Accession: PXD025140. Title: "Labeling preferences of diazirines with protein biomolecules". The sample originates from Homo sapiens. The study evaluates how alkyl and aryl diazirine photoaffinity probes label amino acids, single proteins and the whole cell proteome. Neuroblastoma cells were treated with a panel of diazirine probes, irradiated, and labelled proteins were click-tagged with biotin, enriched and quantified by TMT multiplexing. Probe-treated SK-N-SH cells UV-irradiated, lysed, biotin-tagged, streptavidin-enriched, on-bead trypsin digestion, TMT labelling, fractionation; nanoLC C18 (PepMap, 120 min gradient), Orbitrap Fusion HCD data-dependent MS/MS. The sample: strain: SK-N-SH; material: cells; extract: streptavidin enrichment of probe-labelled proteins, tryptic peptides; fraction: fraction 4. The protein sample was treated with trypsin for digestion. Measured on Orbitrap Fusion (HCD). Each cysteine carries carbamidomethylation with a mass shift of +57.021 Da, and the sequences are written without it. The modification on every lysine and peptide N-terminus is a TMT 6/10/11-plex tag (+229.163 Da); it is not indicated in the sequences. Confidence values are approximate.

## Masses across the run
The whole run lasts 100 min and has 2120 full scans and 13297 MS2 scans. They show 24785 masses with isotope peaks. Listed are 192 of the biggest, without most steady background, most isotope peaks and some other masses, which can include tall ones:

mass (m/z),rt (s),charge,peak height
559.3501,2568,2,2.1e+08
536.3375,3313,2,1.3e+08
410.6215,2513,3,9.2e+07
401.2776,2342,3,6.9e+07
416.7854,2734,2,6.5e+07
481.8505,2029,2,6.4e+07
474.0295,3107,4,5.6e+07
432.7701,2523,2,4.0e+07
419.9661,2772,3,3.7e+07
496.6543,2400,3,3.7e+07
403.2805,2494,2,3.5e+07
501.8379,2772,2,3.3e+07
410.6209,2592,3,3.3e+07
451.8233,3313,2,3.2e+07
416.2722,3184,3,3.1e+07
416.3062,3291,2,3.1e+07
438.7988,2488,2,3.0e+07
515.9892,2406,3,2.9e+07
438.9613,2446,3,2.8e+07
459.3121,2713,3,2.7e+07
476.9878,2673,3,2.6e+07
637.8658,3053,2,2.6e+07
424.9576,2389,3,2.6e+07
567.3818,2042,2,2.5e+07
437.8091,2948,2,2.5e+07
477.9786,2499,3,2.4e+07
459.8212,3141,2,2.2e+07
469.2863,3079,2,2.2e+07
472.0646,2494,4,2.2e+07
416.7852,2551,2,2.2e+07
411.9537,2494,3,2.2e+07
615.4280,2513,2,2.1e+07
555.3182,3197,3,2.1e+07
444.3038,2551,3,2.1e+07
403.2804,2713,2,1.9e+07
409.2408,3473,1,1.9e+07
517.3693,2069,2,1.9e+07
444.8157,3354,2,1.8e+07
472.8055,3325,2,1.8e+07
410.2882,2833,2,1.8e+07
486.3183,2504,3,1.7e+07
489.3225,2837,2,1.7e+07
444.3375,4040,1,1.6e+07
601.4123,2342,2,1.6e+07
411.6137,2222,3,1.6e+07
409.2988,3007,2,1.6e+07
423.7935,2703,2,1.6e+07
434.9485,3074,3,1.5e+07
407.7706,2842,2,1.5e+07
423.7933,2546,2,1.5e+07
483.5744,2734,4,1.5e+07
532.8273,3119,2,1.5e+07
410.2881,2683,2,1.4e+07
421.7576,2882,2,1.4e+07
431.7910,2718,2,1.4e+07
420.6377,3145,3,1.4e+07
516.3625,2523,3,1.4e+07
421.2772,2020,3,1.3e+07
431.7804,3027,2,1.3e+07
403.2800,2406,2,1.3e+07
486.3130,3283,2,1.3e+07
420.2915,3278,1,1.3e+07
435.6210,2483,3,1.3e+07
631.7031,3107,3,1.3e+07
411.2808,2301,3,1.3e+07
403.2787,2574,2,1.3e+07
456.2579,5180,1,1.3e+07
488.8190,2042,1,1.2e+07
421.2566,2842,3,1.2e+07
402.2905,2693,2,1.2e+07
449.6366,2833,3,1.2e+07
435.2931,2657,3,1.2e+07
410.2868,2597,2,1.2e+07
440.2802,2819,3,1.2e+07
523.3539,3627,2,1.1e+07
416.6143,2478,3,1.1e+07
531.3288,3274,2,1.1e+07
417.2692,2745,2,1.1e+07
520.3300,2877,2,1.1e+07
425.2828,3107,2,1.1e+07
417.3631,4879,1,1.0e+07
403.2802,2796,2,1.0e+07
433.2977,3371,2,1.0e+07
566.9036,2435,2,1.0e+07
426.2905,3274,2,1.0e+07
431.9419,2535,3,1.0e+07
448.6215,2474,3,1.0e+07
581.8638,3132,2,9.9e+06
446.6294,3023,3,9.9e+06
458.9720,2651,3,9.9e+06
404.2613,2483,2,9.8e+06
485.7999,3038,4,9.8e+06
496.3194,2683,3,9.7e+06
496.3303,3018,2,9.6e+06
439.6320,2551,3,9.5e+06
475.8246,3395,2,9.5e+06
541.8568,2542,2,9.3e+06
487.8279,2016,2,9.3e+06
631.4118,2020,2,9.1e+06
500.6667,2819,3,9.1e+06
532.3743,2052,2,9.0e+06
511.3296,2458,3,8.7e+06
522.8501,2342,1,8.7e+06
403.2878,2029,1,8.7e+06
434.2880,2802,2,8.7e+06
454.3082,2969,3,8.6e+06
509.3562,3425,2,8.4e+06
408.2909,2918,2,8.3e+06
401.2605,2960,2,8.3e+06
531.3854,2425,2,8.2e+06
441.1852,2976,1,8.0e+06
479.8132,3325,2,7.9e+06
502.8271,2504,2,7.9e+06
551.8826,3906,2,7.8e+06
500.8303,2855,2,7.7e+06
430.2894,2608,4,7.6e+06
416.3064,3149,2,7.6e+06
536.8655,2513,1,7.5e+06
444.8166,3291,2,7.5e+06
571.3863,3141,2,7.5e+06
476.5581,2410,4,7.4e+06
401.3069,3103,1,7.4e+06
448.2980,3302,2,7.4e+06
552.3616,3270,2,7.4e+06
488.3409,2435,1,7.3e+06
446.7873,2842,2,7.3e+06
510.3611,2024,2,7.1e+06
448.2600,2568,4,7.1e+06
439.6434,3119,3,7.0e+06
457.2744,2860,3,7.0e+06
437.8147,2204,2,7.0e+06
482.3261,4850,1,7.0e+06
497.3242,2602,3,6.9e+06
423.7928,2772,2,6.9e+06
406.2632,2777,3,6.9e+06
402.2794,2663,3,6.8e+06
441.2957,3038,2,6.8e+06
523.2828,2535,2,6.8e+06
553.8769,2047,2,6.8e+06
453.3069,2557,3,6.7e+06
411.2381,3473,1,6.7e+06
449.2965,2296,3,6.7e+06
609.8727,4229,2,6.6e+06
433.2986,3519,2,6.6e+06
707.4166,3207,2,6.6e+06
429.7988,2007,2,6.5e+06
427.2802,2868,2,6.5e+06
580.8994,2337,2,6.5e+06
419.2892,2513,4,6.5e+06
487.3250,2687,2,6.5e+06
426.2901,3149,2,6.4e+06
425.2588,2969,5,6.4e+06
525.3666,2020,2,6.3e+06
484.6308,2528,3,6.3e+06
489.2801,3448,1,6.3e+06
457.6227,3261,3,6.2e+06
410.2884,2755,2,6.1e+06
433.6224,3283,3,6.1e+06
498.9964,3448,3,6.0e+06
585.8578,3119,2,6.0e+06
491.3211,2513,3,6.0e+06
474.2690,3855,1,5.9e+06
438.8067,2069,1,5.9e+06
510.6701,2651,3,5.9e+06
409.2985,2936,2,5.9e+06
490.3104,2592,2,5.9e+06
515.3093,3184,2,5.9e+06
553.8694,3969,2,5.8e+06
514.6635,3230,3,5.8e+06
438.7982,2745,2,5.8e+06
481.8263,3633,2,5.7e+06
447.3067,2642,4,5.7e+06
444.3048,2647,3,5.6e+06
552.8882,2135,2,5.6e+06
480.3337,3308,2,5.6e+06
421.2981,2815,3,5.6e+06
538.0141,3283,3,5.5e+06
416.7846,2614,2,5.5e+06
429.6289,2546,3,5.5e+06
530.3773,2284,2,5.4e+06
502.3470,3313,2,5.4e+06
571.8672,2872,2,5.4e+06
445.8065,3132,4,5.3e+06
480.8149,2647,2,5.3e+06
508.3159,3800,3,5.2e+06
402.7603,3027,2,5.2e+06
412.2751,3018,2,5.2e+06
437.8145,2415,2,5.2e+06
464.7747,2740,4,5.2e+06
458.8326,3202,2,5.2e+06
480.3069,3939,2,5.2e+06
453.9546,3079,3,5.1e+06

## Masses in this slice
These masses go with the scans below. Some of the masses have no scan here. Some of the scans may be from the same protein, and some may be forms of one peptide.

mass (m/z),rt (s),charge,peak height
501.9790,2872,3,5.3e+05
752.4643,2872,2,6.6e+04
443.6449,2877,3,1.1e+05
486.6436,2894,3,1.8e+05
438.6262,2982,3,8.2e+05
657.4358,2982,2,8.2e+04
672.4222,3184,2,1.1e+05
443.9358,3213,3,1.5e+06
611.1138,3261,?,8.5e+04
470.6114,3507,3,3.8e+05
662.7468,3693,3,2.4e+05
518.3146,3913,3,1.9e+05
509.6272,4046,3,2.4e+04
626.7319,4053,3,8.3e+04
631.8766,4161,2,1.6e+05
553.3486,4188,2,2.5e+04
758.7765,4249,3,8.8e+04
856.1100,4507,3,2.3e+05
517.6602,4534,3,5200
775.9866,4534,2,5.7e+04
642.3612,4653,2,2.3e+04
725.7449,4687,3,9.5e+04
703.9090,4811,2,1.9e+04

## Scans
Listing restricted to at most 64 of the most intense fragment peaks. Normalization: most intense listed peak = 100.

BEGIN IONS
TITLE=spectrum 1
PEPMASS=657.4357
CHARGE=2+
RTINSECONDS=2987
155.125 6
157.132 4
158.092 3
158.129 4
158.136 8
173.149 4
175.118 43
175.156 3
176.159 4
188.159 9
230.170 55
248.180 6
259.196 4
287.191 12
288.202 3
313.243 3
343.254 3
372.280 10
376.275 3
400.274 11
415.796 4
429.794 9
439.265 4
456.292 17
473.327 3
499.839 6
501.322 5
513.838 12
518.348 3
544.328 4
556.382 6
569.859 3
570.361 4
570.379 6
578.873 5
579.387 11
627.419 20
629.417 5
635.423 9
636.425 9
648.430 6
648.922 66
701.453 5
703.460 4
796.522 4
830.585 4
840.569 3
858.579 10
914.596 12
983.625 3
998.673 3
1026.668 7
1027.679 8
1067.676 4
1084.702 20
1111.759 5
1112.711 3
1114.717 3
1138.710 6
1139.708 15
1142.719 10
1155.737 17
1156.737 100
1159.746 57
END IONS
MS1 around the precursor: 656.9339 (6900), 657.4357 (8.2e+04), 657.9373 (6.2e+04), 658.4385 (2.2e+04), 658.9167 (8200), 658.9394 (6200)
Proposed peptides:
* GITKPAIR (almost certain)
From: Histone H4 (H4C1, P62805)
Annotation: 648.922 [prec-17^2], 230.170 [tag ion], 175.118 [y1], 456.292 [y4], 914.596 [y6], 513.838 [b6^2], 287.191 [b1], 400.274 [b2], 372.280 [a2], 858.579 [b4], 429.794 [b4^2], 1027.679 [y7], 1026.668 [b6], 570.379 [b7^2], 648.430 [prec-18^2], 501.322 [b3], 796.522 [y5-17], 439.265 [y4-17], 259.196 [a1], 830.585 [a4], 473.327 [a3], 840.569 [b4-18], 288.202 [y2], 158.092 [y1-17], 998.673 [a6]

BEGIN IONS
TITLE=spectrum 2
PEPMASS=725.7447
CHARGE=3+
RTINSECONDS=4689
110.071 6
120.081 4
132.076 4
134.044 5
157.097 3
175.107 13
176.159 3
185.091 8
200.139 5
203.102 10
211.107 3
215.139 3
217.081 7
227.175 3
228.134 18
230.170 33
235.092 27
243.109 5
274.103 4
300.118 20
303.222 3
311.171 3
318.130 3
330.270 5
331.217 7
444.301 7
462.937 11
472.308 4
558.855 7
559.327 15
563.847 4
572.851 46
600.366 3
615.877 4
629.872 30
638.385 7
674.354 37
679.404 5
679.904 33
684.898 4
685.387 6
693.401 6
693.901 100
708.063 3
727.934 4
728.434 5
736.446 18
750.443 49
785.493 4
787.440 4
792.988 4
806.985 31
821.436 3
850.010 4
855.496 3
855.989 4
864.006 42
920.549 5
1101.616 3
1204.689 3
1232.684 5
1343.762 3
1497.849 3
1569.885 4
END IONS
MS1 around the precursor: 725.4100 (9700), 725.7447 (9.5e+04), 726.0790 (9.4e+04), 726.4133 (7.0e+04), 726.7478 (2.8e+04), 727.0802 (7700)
Proposed peptides:
* TIDDLKNQILNLTTD (almost certain)
From: Keratin, type I cytoskeletal 10 (KRT10, P13645) (or a close relative), a common contaminant
Annotation: 693.901 [b8^2], 750.443 [b9^2], 572.851 [b6^2], 864.006 [b11^2], 674.354 [b4], 230.170 [tag ion], 806.985 [b10^2], 629.872 [b7^2], 235.092 [y2], 228.134 [internal-LN], 559.327 [b3], 175.107 [internal-TT-28], 203.102 [internal-TT], 185.091 [internal-TT-18], 331.217 [b1], 444.301 [b2], 217.081 [y2-18], 685.387 [b8-17^2], 920.549 [b12^2], 134.044 [y1], 243.109 [internal-NQ], 200.139 [internal-LN-28], 563.847 [b6-18^2], 787.440 [b5], 472.308 [internal-KN], 684.898 [b8-18^2], 855.989 [b11-17^2 M+1], 318.130 [y3-18], 227.175 [internal-IL], 303.222 [a1], 855.496 [b11-17^2], 600.366 [internal-KNQ], 215.139 [internal-LT]

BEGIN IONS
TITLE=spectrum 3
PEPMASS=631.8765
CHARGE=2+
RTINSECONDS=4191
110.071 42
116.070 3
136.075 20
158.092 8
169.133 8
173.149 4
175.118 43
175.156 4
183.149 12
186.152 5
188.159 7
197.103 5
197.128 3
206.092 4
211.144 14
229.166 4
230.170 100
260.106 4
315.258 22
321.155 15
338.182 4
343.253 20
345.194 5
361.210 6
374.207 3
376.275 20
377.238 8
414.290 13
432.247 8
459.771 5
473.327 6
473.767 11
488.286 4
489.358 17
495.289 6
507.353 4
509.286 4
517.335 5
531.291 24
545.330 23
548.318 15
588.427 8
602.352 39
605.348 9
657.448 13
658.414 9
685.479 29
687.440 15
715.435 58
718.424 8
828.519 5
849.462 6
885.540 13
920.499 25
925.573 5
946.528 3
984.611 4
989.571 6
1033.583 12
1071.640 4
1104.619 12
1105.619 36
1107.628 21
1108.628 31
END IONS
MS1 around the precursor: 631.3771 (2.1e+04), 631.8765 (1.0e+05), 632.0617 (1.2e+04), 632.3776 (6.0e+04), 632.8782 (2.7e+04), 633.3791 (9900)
Proposed peptides:
* IAMGIPLYR (almost certain)
From: Acetyl-CoA carboxylase 1 (ACACA, Q13085)
Annotation: 230.170 [tag ion], 715.435 [b5], 175.118 [y1], 602.352 [b4], 920.499 [y8], 531.291 [y4-17], 545.330 [b3], 315.258 [a1], 343.253 [b1], 136.075 [imm Y], 321.155 [y2-17], 548.318 [y4], 687.440 [a5], 414.290 [b2], 158.092 [y1-17], 718.424 [y6], 849.462 [y7], 925.573 [b7], 517.335 [a3], 338.182 [y2], 260.106 [internal-AMG], 374.207 [internal-PLY]

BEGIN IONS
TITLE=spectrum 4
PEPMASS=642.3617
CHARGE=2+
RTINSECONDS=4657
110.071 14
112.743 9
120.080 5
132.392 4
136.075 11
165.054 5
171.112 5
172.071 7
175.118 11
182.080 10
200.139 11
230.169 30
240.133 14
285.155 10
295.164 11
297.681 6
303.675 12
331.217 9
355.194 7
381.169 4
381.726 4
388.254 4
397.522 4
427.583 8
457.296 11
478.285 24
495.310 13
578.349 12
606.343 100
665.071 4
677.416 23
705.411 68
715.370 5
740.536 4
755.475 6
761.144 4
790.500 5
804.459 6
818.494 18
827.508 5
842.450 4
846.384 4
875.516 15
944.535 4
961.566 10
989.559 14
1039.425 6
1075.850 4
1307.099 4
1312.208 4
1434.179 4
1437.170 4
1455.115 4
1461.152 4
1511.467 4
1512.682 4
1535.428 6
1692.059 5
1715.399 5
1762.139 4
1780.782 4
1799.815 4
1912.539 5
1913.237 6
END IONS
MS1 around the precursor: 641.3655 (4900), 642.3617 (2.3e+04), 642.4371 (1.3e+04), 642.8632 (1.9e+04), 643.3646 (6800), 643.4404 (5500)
Proposed peptides:
* TFQVLGNLY (almost certain)
From: Methylcrotonoyl-CoA carboxylase subunit alpha, mitochondrial (MCCC1, Q96RQ3)
Annotation: 606.343 [b3], 705.411 [b4], 230.169 [tag ion], 478.285 [b2], 677.416 [a4], 818.494 [b5], 875.516 [b6], 989.559 [b7], 578.349 [a3], 295.164 [y2], 136.075 [imm Y], 961.566 [a7], 285.155 [internal-LGN], 182.080 [y1], 331.217 [b1], 172.071 [internal-GN], 790.500 [a5], 120.080 [imm F], 171.112 [internal-LG]

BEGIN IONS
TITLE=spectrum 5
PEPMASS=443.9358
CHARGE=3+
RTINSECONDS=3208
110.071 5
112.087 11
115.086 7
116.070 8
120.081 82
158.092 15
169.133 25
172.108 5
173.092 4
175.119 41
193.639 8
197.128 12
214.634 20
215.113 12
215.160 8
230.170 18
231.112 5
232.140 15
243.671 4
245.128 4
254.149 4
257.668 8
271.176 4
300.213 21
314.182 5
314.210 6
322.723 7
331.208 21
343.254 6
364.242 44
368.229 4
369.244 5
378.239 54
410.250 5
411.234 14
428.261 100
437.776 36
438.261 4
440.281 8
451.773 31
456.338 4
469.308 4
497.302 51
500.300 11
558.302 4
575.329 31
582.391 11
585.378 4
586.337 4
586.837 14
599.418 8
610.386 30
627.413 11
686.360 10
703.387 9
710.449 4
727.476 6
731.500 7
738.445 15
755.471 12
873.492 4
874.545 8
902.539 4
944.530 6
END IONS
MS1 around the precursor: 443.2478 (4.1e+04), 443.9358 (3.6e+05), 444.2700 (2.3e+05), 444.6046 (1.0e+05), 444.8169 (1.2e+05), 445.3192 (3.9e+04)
Proposed peptides:
* RAGLQFPVGR (almost certain)
From: Histone H2A type 1-B/E (H2AC4, P04908) (or a close relative)
Annotation: 428.261 [y4], 120.081 [imm F], 378.239 [b5^2], 497.302 [b3-17], 175.119 [y1], 451.773 [b6^2], 575.329 [y5], 610.386 [b4-17], 169.133 [internal-PV-28], 331.208 [y3], 214.634 [y4^2], 230.170 [tag ion], 738.445 [b5-17], 232.140 [y2], 158.092 [y1-17], 411.234 [y4-17], 755.471 [b5], 197.128 [internal-PV], 215.113 [y2-17], 627.413 [b4], 112.087 [imm R-17], 500.300 [b7^2], 686.360 [y6-17], 703.387 [y6], 874.545 [a6], 257.668 [b3^2], 193.639 [b1^2], 440.281 [b2-17], 599.418 [a4], 314.210 [b4^2], 944.530 [y9], 727.476 [a5], 410.250 [y4-18], 314.182 [y3-17], 873.492 [y8], 558.302 [y5-17], 902.539 [b6], 245.128 [internal-FP], 254.149 [internal-PVG], 438.261 [prec-17^3]

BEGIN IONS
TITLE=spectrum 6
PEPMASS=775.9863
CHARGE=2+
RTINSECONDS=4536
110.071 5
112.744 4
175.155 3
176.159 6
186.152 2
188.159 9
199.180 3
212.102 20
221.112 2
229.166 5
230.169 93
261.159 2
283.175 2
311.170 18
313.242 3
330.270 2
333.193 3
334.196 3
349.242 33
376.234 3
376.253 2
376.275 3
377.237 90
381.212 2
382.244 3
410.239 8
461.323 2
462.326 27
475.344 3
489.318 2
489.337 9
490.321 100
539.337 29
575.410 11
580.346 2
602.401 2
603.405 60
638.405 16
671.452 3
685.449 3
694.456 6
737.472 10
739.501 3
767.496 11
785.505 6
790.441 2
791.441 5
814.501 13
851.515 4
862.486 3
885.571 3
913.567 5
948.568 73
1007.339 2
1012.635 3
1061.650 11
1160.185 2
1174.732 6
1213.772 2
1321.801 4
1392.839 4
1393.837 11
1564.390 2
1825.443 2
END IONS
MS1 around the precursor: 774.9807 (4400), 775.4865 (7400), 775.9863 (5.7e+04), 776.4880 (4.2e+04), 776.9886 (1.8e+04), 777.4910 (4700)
Proposed peptides:
* FIIPNVVKY (almost certain)
From: L-lactate dehydrogenase A chain (LDHA, P00338)
Annotation: 490.321 [b2], 230.169 [tag ion], 377.237 [b1], 948.568 [y6], 603.405 [b3], 349.242 [a1], 539.337 [y2], 462.326 [a2], 212.102 [internal-PN], 311.170 [internal-PNV], 638.405 [y3], 814.501 [b5], 1061.650 [y7], 575.410 [a3], 767.496 [internal-PNVVK], 737.472 [y4], 410.239 [internal-PNVV], 1174.732 [y8], 913.567 [b6], 851.515 [y5], 1012.635 [b7], 885.571 [a6], 685.449 [b8^2]

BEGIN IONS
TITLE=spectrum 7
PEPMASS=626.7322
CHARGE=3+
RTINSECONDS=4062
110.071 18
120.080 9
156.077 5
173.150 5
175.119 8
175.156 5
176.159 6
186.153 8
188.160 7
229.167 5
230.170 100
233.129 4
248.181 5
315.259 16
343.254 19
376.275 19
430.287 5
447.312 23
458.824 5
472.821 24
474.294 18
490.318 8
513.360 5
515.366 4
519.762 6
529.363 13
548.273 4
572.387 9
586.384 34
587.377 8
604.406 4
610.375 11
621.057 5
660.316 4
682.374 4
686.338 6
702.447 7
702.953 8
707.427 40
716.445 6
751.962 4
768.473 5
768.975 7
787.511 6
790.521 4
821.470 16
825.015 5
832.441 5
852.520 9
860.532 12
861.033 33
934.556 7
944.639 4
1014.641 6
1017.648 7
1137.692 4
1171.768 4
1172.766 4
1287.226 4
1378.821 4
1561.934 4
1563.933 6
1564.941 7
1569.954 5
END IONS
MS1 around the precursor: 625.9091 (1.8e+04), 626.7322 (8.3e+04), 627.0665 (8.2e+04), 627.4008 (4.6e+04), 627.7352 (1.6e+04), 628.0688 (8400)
Proposed peptides:
* IMLKLNPYAK (almost certain)
From: Large ribosomal subunit protein uL4 (RPL4, P36578)
Annotation: 230.170 [tag ion], 707.427 [y4], 586.384 [b6^2], 472.821 [b4^2], 447.312 [y2], 343.254 [b1], 376.275 [y1], 474.294 [b2], 315.259 [a1], 821.470 [y5], 529.363 [b5^2], 610.375 [y3], 587.377 [b3], 702.953 [y8^2], 934.556 [y6], 768.975 [y9^2 M+1], 716.445 [b8^2], 621.057 [prec-17^3], 768.473 [y9^2], 430.287 [y2-17], 944.639 [b4], 1172.766 [b6 M+1], 751.962 [b9^2], 1171.768 [b6]

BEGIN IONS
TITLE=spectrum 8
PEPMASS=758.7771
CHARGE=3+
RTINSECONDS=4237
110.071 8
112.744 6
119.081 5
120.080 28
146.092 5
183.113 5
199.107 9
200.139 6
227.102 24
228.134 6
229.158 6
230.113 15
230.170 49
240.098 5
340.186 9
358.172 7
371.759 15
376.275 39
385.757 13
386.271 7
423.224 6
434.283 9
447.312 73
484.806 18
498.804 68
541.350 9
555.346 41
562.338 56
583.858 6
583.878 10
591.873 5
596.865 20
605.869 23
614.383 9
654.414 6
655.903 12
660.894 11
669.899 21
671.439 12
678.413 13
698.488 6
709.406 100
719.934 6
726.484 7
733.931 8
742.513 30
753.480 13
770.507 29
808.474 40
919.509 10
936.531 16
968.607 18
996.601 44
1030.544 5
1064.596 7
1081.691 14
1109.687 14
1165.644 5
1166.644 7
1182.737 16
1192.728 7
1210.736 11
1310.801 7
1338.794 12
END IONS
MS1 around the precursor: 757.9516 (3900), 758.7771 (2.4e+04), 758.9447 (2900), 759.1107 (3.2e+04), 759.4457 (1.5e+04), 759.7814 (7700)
Proposed peptides:
* RALTVPELTQQVFDAK (almost certain)
From: Tubulin beta chain (TUBB, P07437)
Annotation: 709.406 [y4], 447.312 [y2], 498.804 [b7^2], 562.338 [y3], 230.170 [tag ion], 996.601 [b7], 555.346 [b8^2], 808.474 [y5], 376.275 [y1], 742.513 [a5], 770.507 [b5], 120.080 [imm F], 227.102 [internal-PE], 605.869 [b9^2], 669.899 [b10^2], 596.865 [b9-18^2], 968.607 [a7], 1182.737 [a9], 936.531 [y6], 230.113 [internal-TQ], 1109.687 [b8], 1081.691 [a8], 385.757 [b5^2], 753.480 [b5-17], 671.439 [b4], 1338.794 [b10], 660.894 [b10-18^2], 1210.736 [b9], 919.509 [y6-17], 340.186 [internal-PEL], 199.107 [internal-PE-28], 434.283 [b6^2], 733.931 [b11^2], 1192.728 [b9-18], 1310.801 [a10], 358.172 [internal-TQQ], 1064.596 [y7], 386.271 [b1], 1166.644 [y8 M+1], 654.414 [b4-17], 200.139 [internal-QV-28], 228.134 [internal-QV], 229.158 [b2^2], 1165.644 [y8]

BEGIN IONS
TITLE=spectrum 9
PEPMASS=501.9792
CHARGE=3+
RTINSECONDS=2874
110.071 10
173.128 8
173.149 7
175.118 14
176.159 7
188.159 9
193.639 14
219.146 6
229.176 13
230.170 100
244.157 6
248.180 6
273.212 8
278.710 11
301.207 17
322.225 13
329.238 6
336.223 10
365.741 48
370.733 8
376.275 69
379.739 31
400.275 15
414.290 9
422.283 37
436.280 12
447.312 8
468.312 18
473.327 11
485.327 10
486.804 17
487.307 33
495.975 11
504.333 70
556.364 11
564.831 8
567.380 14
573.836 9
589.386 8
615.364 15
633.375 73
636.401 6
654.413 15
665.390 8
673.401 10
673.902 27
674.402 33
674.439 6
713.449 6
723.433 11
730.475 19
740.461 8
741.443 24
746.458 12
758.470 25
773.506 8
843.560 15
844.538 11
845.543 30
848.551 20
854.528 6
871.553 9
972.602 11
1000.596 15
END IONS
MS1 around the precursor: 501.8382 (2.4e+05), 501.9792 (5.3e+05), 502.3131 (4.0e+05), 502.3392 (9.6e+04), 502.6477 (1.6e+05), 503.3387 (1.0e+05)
Proposed peptides:
* RVVSSIEQK (almost certain)
From: 14-3-3 protein zeta/delta (YWHAZ, P63104)
Annotation: 230.170 [tag ion], 633.375 [y3], 504.333 [y2], 376.275 [y1], 487.307 [y2-17], 379.739 [b5^2], 758.470 [b5], 741.443 [b5-17], 730.475 [a5], 468.312 [b2-17], 654.413 [b4-17], 843.560 [a6], 615.364 [y3-18], 1000.596 [b7], 567.380 [b3-17], 193.639 [b1^2], 436.280 [b6^2], 746.458 [y4], 972.602 [a7], 495.975 [prec-18^3], 336.223 [b4^2], 871.553 [b6], 564.831 [b8^2], 370.733 [b5-18^2], 740.461 [b5-18], 854.528 [b6-17], 244.157 [y2-17^2]

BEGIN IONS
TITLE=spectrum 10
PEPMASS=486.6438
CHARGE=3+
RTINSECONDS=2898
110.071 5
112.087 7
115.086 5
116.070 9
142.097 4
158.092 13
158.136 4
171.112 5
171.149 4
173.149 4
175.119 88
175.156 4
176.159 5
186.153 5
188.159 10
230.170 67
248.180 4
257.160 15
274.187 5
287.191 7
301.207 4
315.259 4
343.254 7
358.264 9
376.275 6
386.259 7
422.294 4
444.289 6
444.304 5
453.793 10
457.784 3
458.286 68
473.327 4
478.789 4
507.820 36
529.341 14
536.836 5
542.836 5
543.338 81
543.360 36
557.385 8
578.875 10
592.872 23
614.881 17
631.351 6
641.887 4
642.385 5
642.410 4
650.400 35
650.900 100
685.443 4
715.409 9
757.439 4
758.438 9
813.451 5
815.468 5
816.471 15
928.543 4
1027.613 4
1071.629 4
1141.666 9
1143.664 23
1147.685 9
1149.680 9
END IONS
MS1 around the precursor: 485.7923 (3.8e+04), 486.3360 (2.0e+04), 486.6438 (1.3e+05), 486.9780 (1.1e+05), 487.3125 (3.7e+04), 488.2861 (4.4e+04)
Proposed peptides:
* GVKGDVAVVR (almost certain)
From: Trifunctional enzyme subunit alpha, mitochondrial (HADHA, P40939)
Annotation: 175.119 [y1], 543.338 [b7^2], 458.286 [b5^2], 230.170 [tag ion], 543.360 [y5], 507.820 [b6^2], 592.872 [b8^2], 257.160 [y2-17], 158.092 [y1-17], 358.264 [a2], 715.409 [y7], 112.087 [imm R-17], 386.259 [b2], 287.191 [b1], 444.289 [y4], 536.836 [y8^2], 274.187 [y2], 171.112 [internal-VA], 642.410 [b9^2]

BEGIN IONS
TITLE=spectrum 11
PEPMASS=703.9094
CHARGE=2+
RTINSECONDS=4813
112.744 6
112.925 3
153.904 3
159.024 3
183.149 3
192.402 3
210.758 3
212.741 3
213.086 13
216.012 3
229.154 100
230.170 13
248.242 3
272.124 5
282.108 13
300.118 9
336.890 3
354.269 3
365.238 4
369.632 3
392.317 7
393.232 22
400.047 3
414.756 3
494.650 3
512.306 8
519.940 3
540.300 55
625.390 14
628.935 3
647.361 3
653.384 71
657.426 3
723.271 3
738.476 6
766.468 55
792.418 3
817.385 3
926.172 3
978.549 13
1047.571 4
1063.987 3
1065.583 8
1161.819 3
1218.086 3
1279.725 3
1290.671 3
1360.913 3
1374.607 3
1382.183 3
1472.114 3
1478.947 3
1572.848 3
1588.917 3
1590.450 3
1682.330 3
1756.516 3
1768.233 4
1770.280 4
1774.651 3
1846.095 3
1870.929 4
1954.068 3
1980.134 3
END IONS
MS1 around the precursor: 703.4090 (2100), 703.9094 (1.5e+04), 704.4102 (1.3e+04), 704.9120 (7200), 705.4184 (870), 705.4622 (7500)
Proposed peptides:
* YFILPDSLPL (almost certain)
From: Small nuclear ribonucleoprotein Sm D1 (SNRPD1, P62314)
Annotation: 229.154 [y2], 653.384 [b3], 766.468 [b4], 540.300 [b2], 393.232 [b1], 625.390 [a3], 230.170 [tag ion], 282.108 [internal-PDS-18], 978.549 [b6], 213.086 [internal-PD], 300.118 [internal-PDS], 512.306 [a2], 1065.583 [b7], 738.476 [a4], 1047.571 [b7-18], 365.238 [a1]

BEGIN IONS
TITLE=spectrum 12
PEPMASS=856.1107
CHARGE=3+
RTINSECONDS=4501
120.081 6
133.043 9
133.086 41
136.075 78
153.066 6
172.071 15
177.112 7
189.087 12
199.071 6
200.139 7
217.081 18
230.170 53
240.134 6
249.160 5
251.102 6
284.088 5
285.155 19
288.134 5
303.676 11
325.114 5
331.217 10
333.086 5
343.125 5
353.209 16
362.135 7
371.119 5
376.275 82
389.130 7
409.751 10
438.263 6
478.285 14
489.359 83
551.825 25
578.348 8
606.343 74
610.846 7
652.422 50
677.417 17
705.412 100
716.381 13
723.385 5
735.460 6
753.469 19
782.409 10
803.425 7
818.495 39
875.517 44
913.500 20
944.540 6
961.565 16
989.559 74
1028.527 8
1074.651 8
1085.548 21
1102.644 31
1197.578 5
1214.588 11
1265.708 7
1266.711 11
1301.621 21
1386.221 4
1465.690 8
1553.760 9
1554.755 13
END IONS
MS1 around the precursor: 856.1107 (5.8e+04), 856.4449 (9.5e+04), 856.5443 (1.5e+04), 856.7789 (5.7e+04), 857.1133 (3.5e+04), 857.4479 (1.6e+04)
Compared with scan 4, this peptide measures about 1282.60 Da heavier. Recurring here: that scan's b1, b2, b3, b4, b5, b6 and b7.
Proposed peptides:
* TFQVLGNLYSEGDCTYLK (almost certain)
From: Methylcrotonoyl-CoA carboxylase subunit alpha, mitochondrial (MCCC1, Q96RQ3)
Annotation: 705.412 [b4], 489.359 [y2], 376.275 [y1], 136.075 [imm Y], 606.343 [b3], 989.559 [b7], 230.170 [tag ion], 652.422 [y3], 875.517 [b6], 818.495 [b5], 1102.644 [b8], 1085.548 [y7], 1301.621 [y9], 913.500 [y5], 753.469 [y4], 285.155 [internal-LGN], 217.081 [internal-SE], 677.417 [a4], 961.565 [a7], 172.071 [internal-GN], 478.285 [b2], 189.087 [internal-SE-28], 1214.588 [y8], 1266.711 [b9 M+1], 331.217 [b1], 133.043 [imm C(cam)], 578.348 [a3], 1074.651 [a8], 1028.527 [y6], 389.130 [internal-SEGD], 1265.708 [b9], 251.102 [internal-YS], 120.081 [imm F], 199.071 [internal-SE-18], 735.460 [y4-18], 333.086 [internal-GDC]

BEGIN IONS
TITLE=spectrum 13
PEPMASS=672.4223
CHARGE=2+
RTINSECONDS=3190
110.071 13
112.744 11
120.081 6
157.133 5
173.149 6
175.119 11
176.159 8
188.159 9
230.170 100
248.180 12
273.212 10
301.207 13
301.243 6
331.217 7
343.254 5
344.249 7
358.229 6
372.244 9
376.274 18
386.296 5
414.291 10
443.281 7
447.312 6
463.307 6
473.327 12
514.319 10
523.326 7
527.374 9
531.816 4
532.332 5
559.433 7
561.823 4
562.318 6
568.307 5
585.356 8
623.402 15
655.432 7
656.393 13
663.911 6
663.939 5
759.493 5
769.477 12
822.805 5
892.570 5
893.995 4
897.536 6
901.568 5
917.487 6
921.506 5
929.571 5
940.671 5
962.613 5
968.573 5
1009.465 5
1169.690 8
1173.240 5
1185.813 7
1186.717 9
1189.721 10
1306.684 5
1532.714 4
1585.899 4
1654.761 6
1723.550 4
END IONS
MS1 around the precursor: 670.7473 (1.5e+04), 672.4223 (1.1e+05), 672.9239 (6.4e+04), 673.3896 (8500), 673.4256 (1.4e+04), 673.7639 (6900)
Proposed peptides:
* AAAAAALQAK (almost certain)
From: Large ribosomal subunit protein uL4 (RPL4, P36578)
Annotation: 230.170 [tag ion], 376.274 [y1], 656.393 [b6], 301.207 [b1], 769.477 [b7], 273.212 [a1], 514.319 [b4], 372.244 [b2], 585.356 [b5], 344.249 [a2], 443.281 [b3], 447.312 [y2], 663.911 [prec-17^2], 897.536 [b8], 901.568 [y7], 968.573 [b9], 759.493 [y5]

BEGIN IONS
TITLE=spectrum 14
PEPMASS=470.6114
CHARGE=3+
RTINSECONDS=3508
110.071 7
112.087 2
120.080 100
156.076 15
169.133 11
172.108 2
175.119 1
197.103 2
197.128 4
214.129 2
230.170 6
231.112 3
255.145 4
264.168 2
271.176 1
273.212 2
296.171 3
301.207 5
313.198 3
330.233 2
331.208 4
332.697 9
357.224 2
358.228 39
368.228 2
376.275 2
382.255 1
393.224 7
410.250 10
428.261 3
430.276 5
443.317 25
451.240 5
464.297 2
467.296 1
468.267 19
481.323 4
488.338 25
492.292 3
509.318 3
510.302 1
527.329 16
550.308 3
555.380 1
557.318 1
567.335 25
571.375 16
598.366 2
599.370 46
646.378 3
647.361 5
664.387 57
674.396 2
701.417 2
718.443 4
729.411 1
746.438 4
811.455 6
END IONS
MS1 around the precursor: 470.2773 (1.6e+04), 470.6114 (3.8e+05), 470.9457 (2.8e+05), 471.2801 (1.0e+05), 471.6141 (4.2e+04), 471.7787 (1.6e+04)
Proposed peptides:
* AGLQFPVGRVH (almost certain)
From: Histone H2A type 1-B/E (H2AC4, P04908) (or a close relative)
Annotation: 120.080 [imm F], 664.387 [y6], 599.370 [b4], 358.228 [b2], 443.317 [a3], 567.335 [y5], 468.267 [y4], 571.375 [a4], 156.076 [y1], 169.133 [internal-PV-28], 410.250 [internal-PVGR], 332.697 [y6^2], 110.071 [imm H], 811.455 [y7], 230.170 [tag ion], 647.361 [y6-17], 301.207 [b1], 451.240 [y4-17], 746.438 [b5], 255.145 [y2], 197.128 [internal-PV], 718.443 [a5], 313.198 [internal-VGR], 550.308 [y5-17], 509.318 [internal-PVGRV], 273.212 [a1], 214.129 [internal-GR], 112.087 [imm R-17], 330.233 [a2], 729.411 [b5-17]

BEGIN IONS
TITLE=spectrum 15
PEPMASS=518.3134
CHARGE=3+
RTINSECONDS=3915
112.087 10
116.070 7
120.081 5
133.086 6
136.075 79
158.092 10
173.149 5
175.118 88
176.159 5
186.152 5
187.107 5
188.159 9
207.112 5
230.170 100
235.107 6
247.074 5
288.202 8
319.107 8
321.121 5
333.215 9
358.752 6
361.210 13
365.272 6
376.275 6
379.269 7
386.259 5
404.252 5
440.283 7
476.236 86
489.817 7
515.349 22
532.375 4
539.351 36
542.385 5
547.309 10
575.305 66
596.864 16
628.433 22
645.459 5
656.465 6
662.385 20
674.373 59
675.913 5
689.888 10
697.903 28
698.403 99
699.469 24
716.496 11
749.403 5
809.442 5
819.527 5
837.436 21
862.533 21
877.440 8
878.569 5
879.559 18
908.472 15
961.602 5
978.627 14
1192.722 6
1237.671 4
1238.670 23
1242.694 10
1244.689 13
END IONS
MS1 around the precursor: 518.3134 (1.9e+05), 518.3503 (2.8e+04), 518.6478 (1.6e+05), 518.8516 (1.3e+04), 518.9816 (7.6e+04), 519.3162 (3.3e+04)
Proposed peptides:
* MDVVYALKR (almost certain)
From: Histone H4 (H4C1, P62805)
Annotation: 230.170 [tag ion], 175.118 [y1], 476.236 [b2], 136.075 [imm Y], 575.305 [b3], 674.373 [b4], 539.351 [y7^2], 699.469 [y4-17], 515.349 [y2-17], 628.433 [y3-17], 862.533 [y5-17], 837.436 [b5], 879.559 [y5], 596.864 [y8^2], 908.472 [b6], 978.627 [y6], 361.210 [b1], 716.496 [y4], 158.092 [y1-17], 112.087 [imm R-17], 547.309 [a3], 333.215 [a1], 489.817 [y6^2], 440.283 [y5^2], 235.107 [internal-YA], 358.752 [y4^2], 1192.722 [y8], 207.112 [internal-YA-28], 542.385 [internal-ALK], 809.442 [a5], 961.602 [y6-17], 645.459 [y3], 532.375 [y2]

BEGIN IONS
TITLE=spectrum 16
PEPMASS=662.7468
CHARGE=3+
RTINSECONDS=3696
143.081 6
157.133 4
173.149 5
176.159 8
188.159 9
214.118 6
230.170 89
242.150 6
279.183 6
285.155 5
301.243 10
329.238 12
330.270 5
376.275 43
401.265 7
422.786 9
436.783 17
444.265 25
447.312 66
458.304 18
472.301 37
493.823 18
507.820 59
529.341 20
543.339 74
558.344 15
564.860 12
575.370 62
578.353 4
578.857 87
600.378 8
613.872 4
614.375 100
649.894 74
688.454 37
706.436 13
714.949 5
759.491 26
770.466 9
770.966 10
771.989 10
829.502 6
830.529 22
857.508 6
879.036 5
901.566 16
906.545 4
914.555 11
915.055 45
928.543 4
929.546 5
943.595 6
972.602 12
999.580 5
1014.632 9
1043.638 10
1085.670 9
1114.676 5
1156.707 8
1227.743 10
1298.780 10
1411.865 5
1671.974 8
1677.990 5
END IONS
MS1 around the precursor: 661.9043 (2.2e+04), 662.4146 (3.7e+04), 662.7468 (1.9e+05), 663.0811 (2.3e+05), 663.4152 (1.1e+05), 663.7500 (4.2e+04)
Against scan 13, this peptide measures about 642.39 Da heavier. Shared peaks include that scan's y1, y2, y5 and y7. Shifted by that mass: scan 13's b1 to 943.595 (b5 here), b2 to 1014.632 (b6 here), b3 to 1085.670 (b7 here), b4 to 1156.707 (b8 here), b5 to 1227.743 (b9 here).
Proposed peptides:
* VDKAAAAAAALQAK (almost certain)
From: Large ribosomal subunit protein uL4 (RPL4, P36578)
Annotation: 614.375 [b9^2], 230.170 [tag ion], 578.857 [b8^2], 543.339 [b7^2], 649.894 [b10^2], 447.312 [y2], 575.370 [y3], 507.820 [b6^2], 376.275 [y1], 472.301 [b5^2], 688.454 [y4], 759.491 [y5], 444.265 [b2], 830.529 [y6], 436.783 [b4^2], 901.566 [y7], 558.344 [y3-17], 706.436 [b11^2], 329.238 [b1], 972.602 [y8], 770.966 [b12^2 M+1], 771.989 [y12^2], 1298.780 [b10], 1043.638 [y9], 1227.743 [b9], 301.243 [a1], 770.466 [b12^2], 1014.632 [b6], 1085.670 [b7], 1156.707 [b8], 401.265 [b3^2], 214.118 [internal-AAA], 829.502 [y13^2], 943.595 [b5], 143.081 [internal-AA], 242.150 [internal-LQ], 1114.676 [y10], 285.155 [internal-AAAA], 1411.865 [b11]

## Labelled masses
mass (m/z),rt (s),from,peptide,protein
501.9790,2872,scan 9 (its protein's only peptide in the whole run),RVVSSIEQK,YWHAZ (rests on one peptide)
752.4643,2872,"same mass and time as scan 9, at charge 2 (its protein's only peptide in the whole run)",RVVSSIEQK,YWHAZ (rests on one peptide)
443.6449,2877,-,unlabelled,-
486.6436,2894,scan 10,GVKGDVAVVR,HADHA
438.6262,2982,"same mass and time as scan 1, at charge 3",GITKPAIR,H4C1
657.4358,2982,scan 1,GITKPAIR,H4C1
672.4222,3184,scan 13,AAAAAALQAK,RPL4
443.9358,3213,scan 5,RAGLQFPVGR,H2AC4 (or a close relative)
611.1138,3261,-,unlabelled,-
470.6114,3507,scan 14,AGLQFPVGRVH,H2AC4 (or a close relative)
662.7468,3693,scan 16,VDKAAAAAAALQAK,RPL4
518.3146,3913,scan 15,MDVVYALKR,H4C1
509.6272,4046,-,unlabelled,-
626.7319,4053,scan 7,IMLKLNPYAK,RPL4
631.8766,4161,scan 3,IAMGIPLYR,ACACA
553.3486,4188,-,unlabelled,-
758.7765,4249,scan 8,RALTVPELTQQVFDAK,TUBB
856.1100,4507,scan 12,TFQVLGNLYSEGDCTYLK,MCCC1
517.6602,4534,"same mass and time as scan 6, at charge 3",FIIPNVVKY,LDHA
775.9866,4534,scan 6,FIIPNVVKY,LDHA
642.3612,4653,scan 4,TFQVLGNLY,MCCC1
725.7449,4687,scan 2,TIDDLKNQILNLTTD,"KRT10 (or a close relative), a contaminant"
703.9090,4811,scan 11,YFILPDSLPL,SNRPD1

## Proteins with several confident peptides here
- Scans 1 and 15: 2 peptides of Histone H4 (H4C1, P62805). These scans cover residues 29-36 and 85-93 of its 103 residues.
- Scans 4 and 12: 2 peptides of Methylcrotonoyl-CoA carboxylase subunit alpha, mitochondrial (MCCC1, Q96RQ3). These scans cover residues 582-599 of its 725 residues.
- Scans 5 and 14: 2 peptides of Histone H2A type 1-B/E (H2AC4, P04908). These scans cover residues 21-32 of its 130 residues. Each could also come from a close relative.
- Scans 7, 13 and 16: 3 peptides of Large ribosomal subunit protein uL4 (RPL4, P36578). These scans cover residues 324-333 and 351-364 of its 427 residues.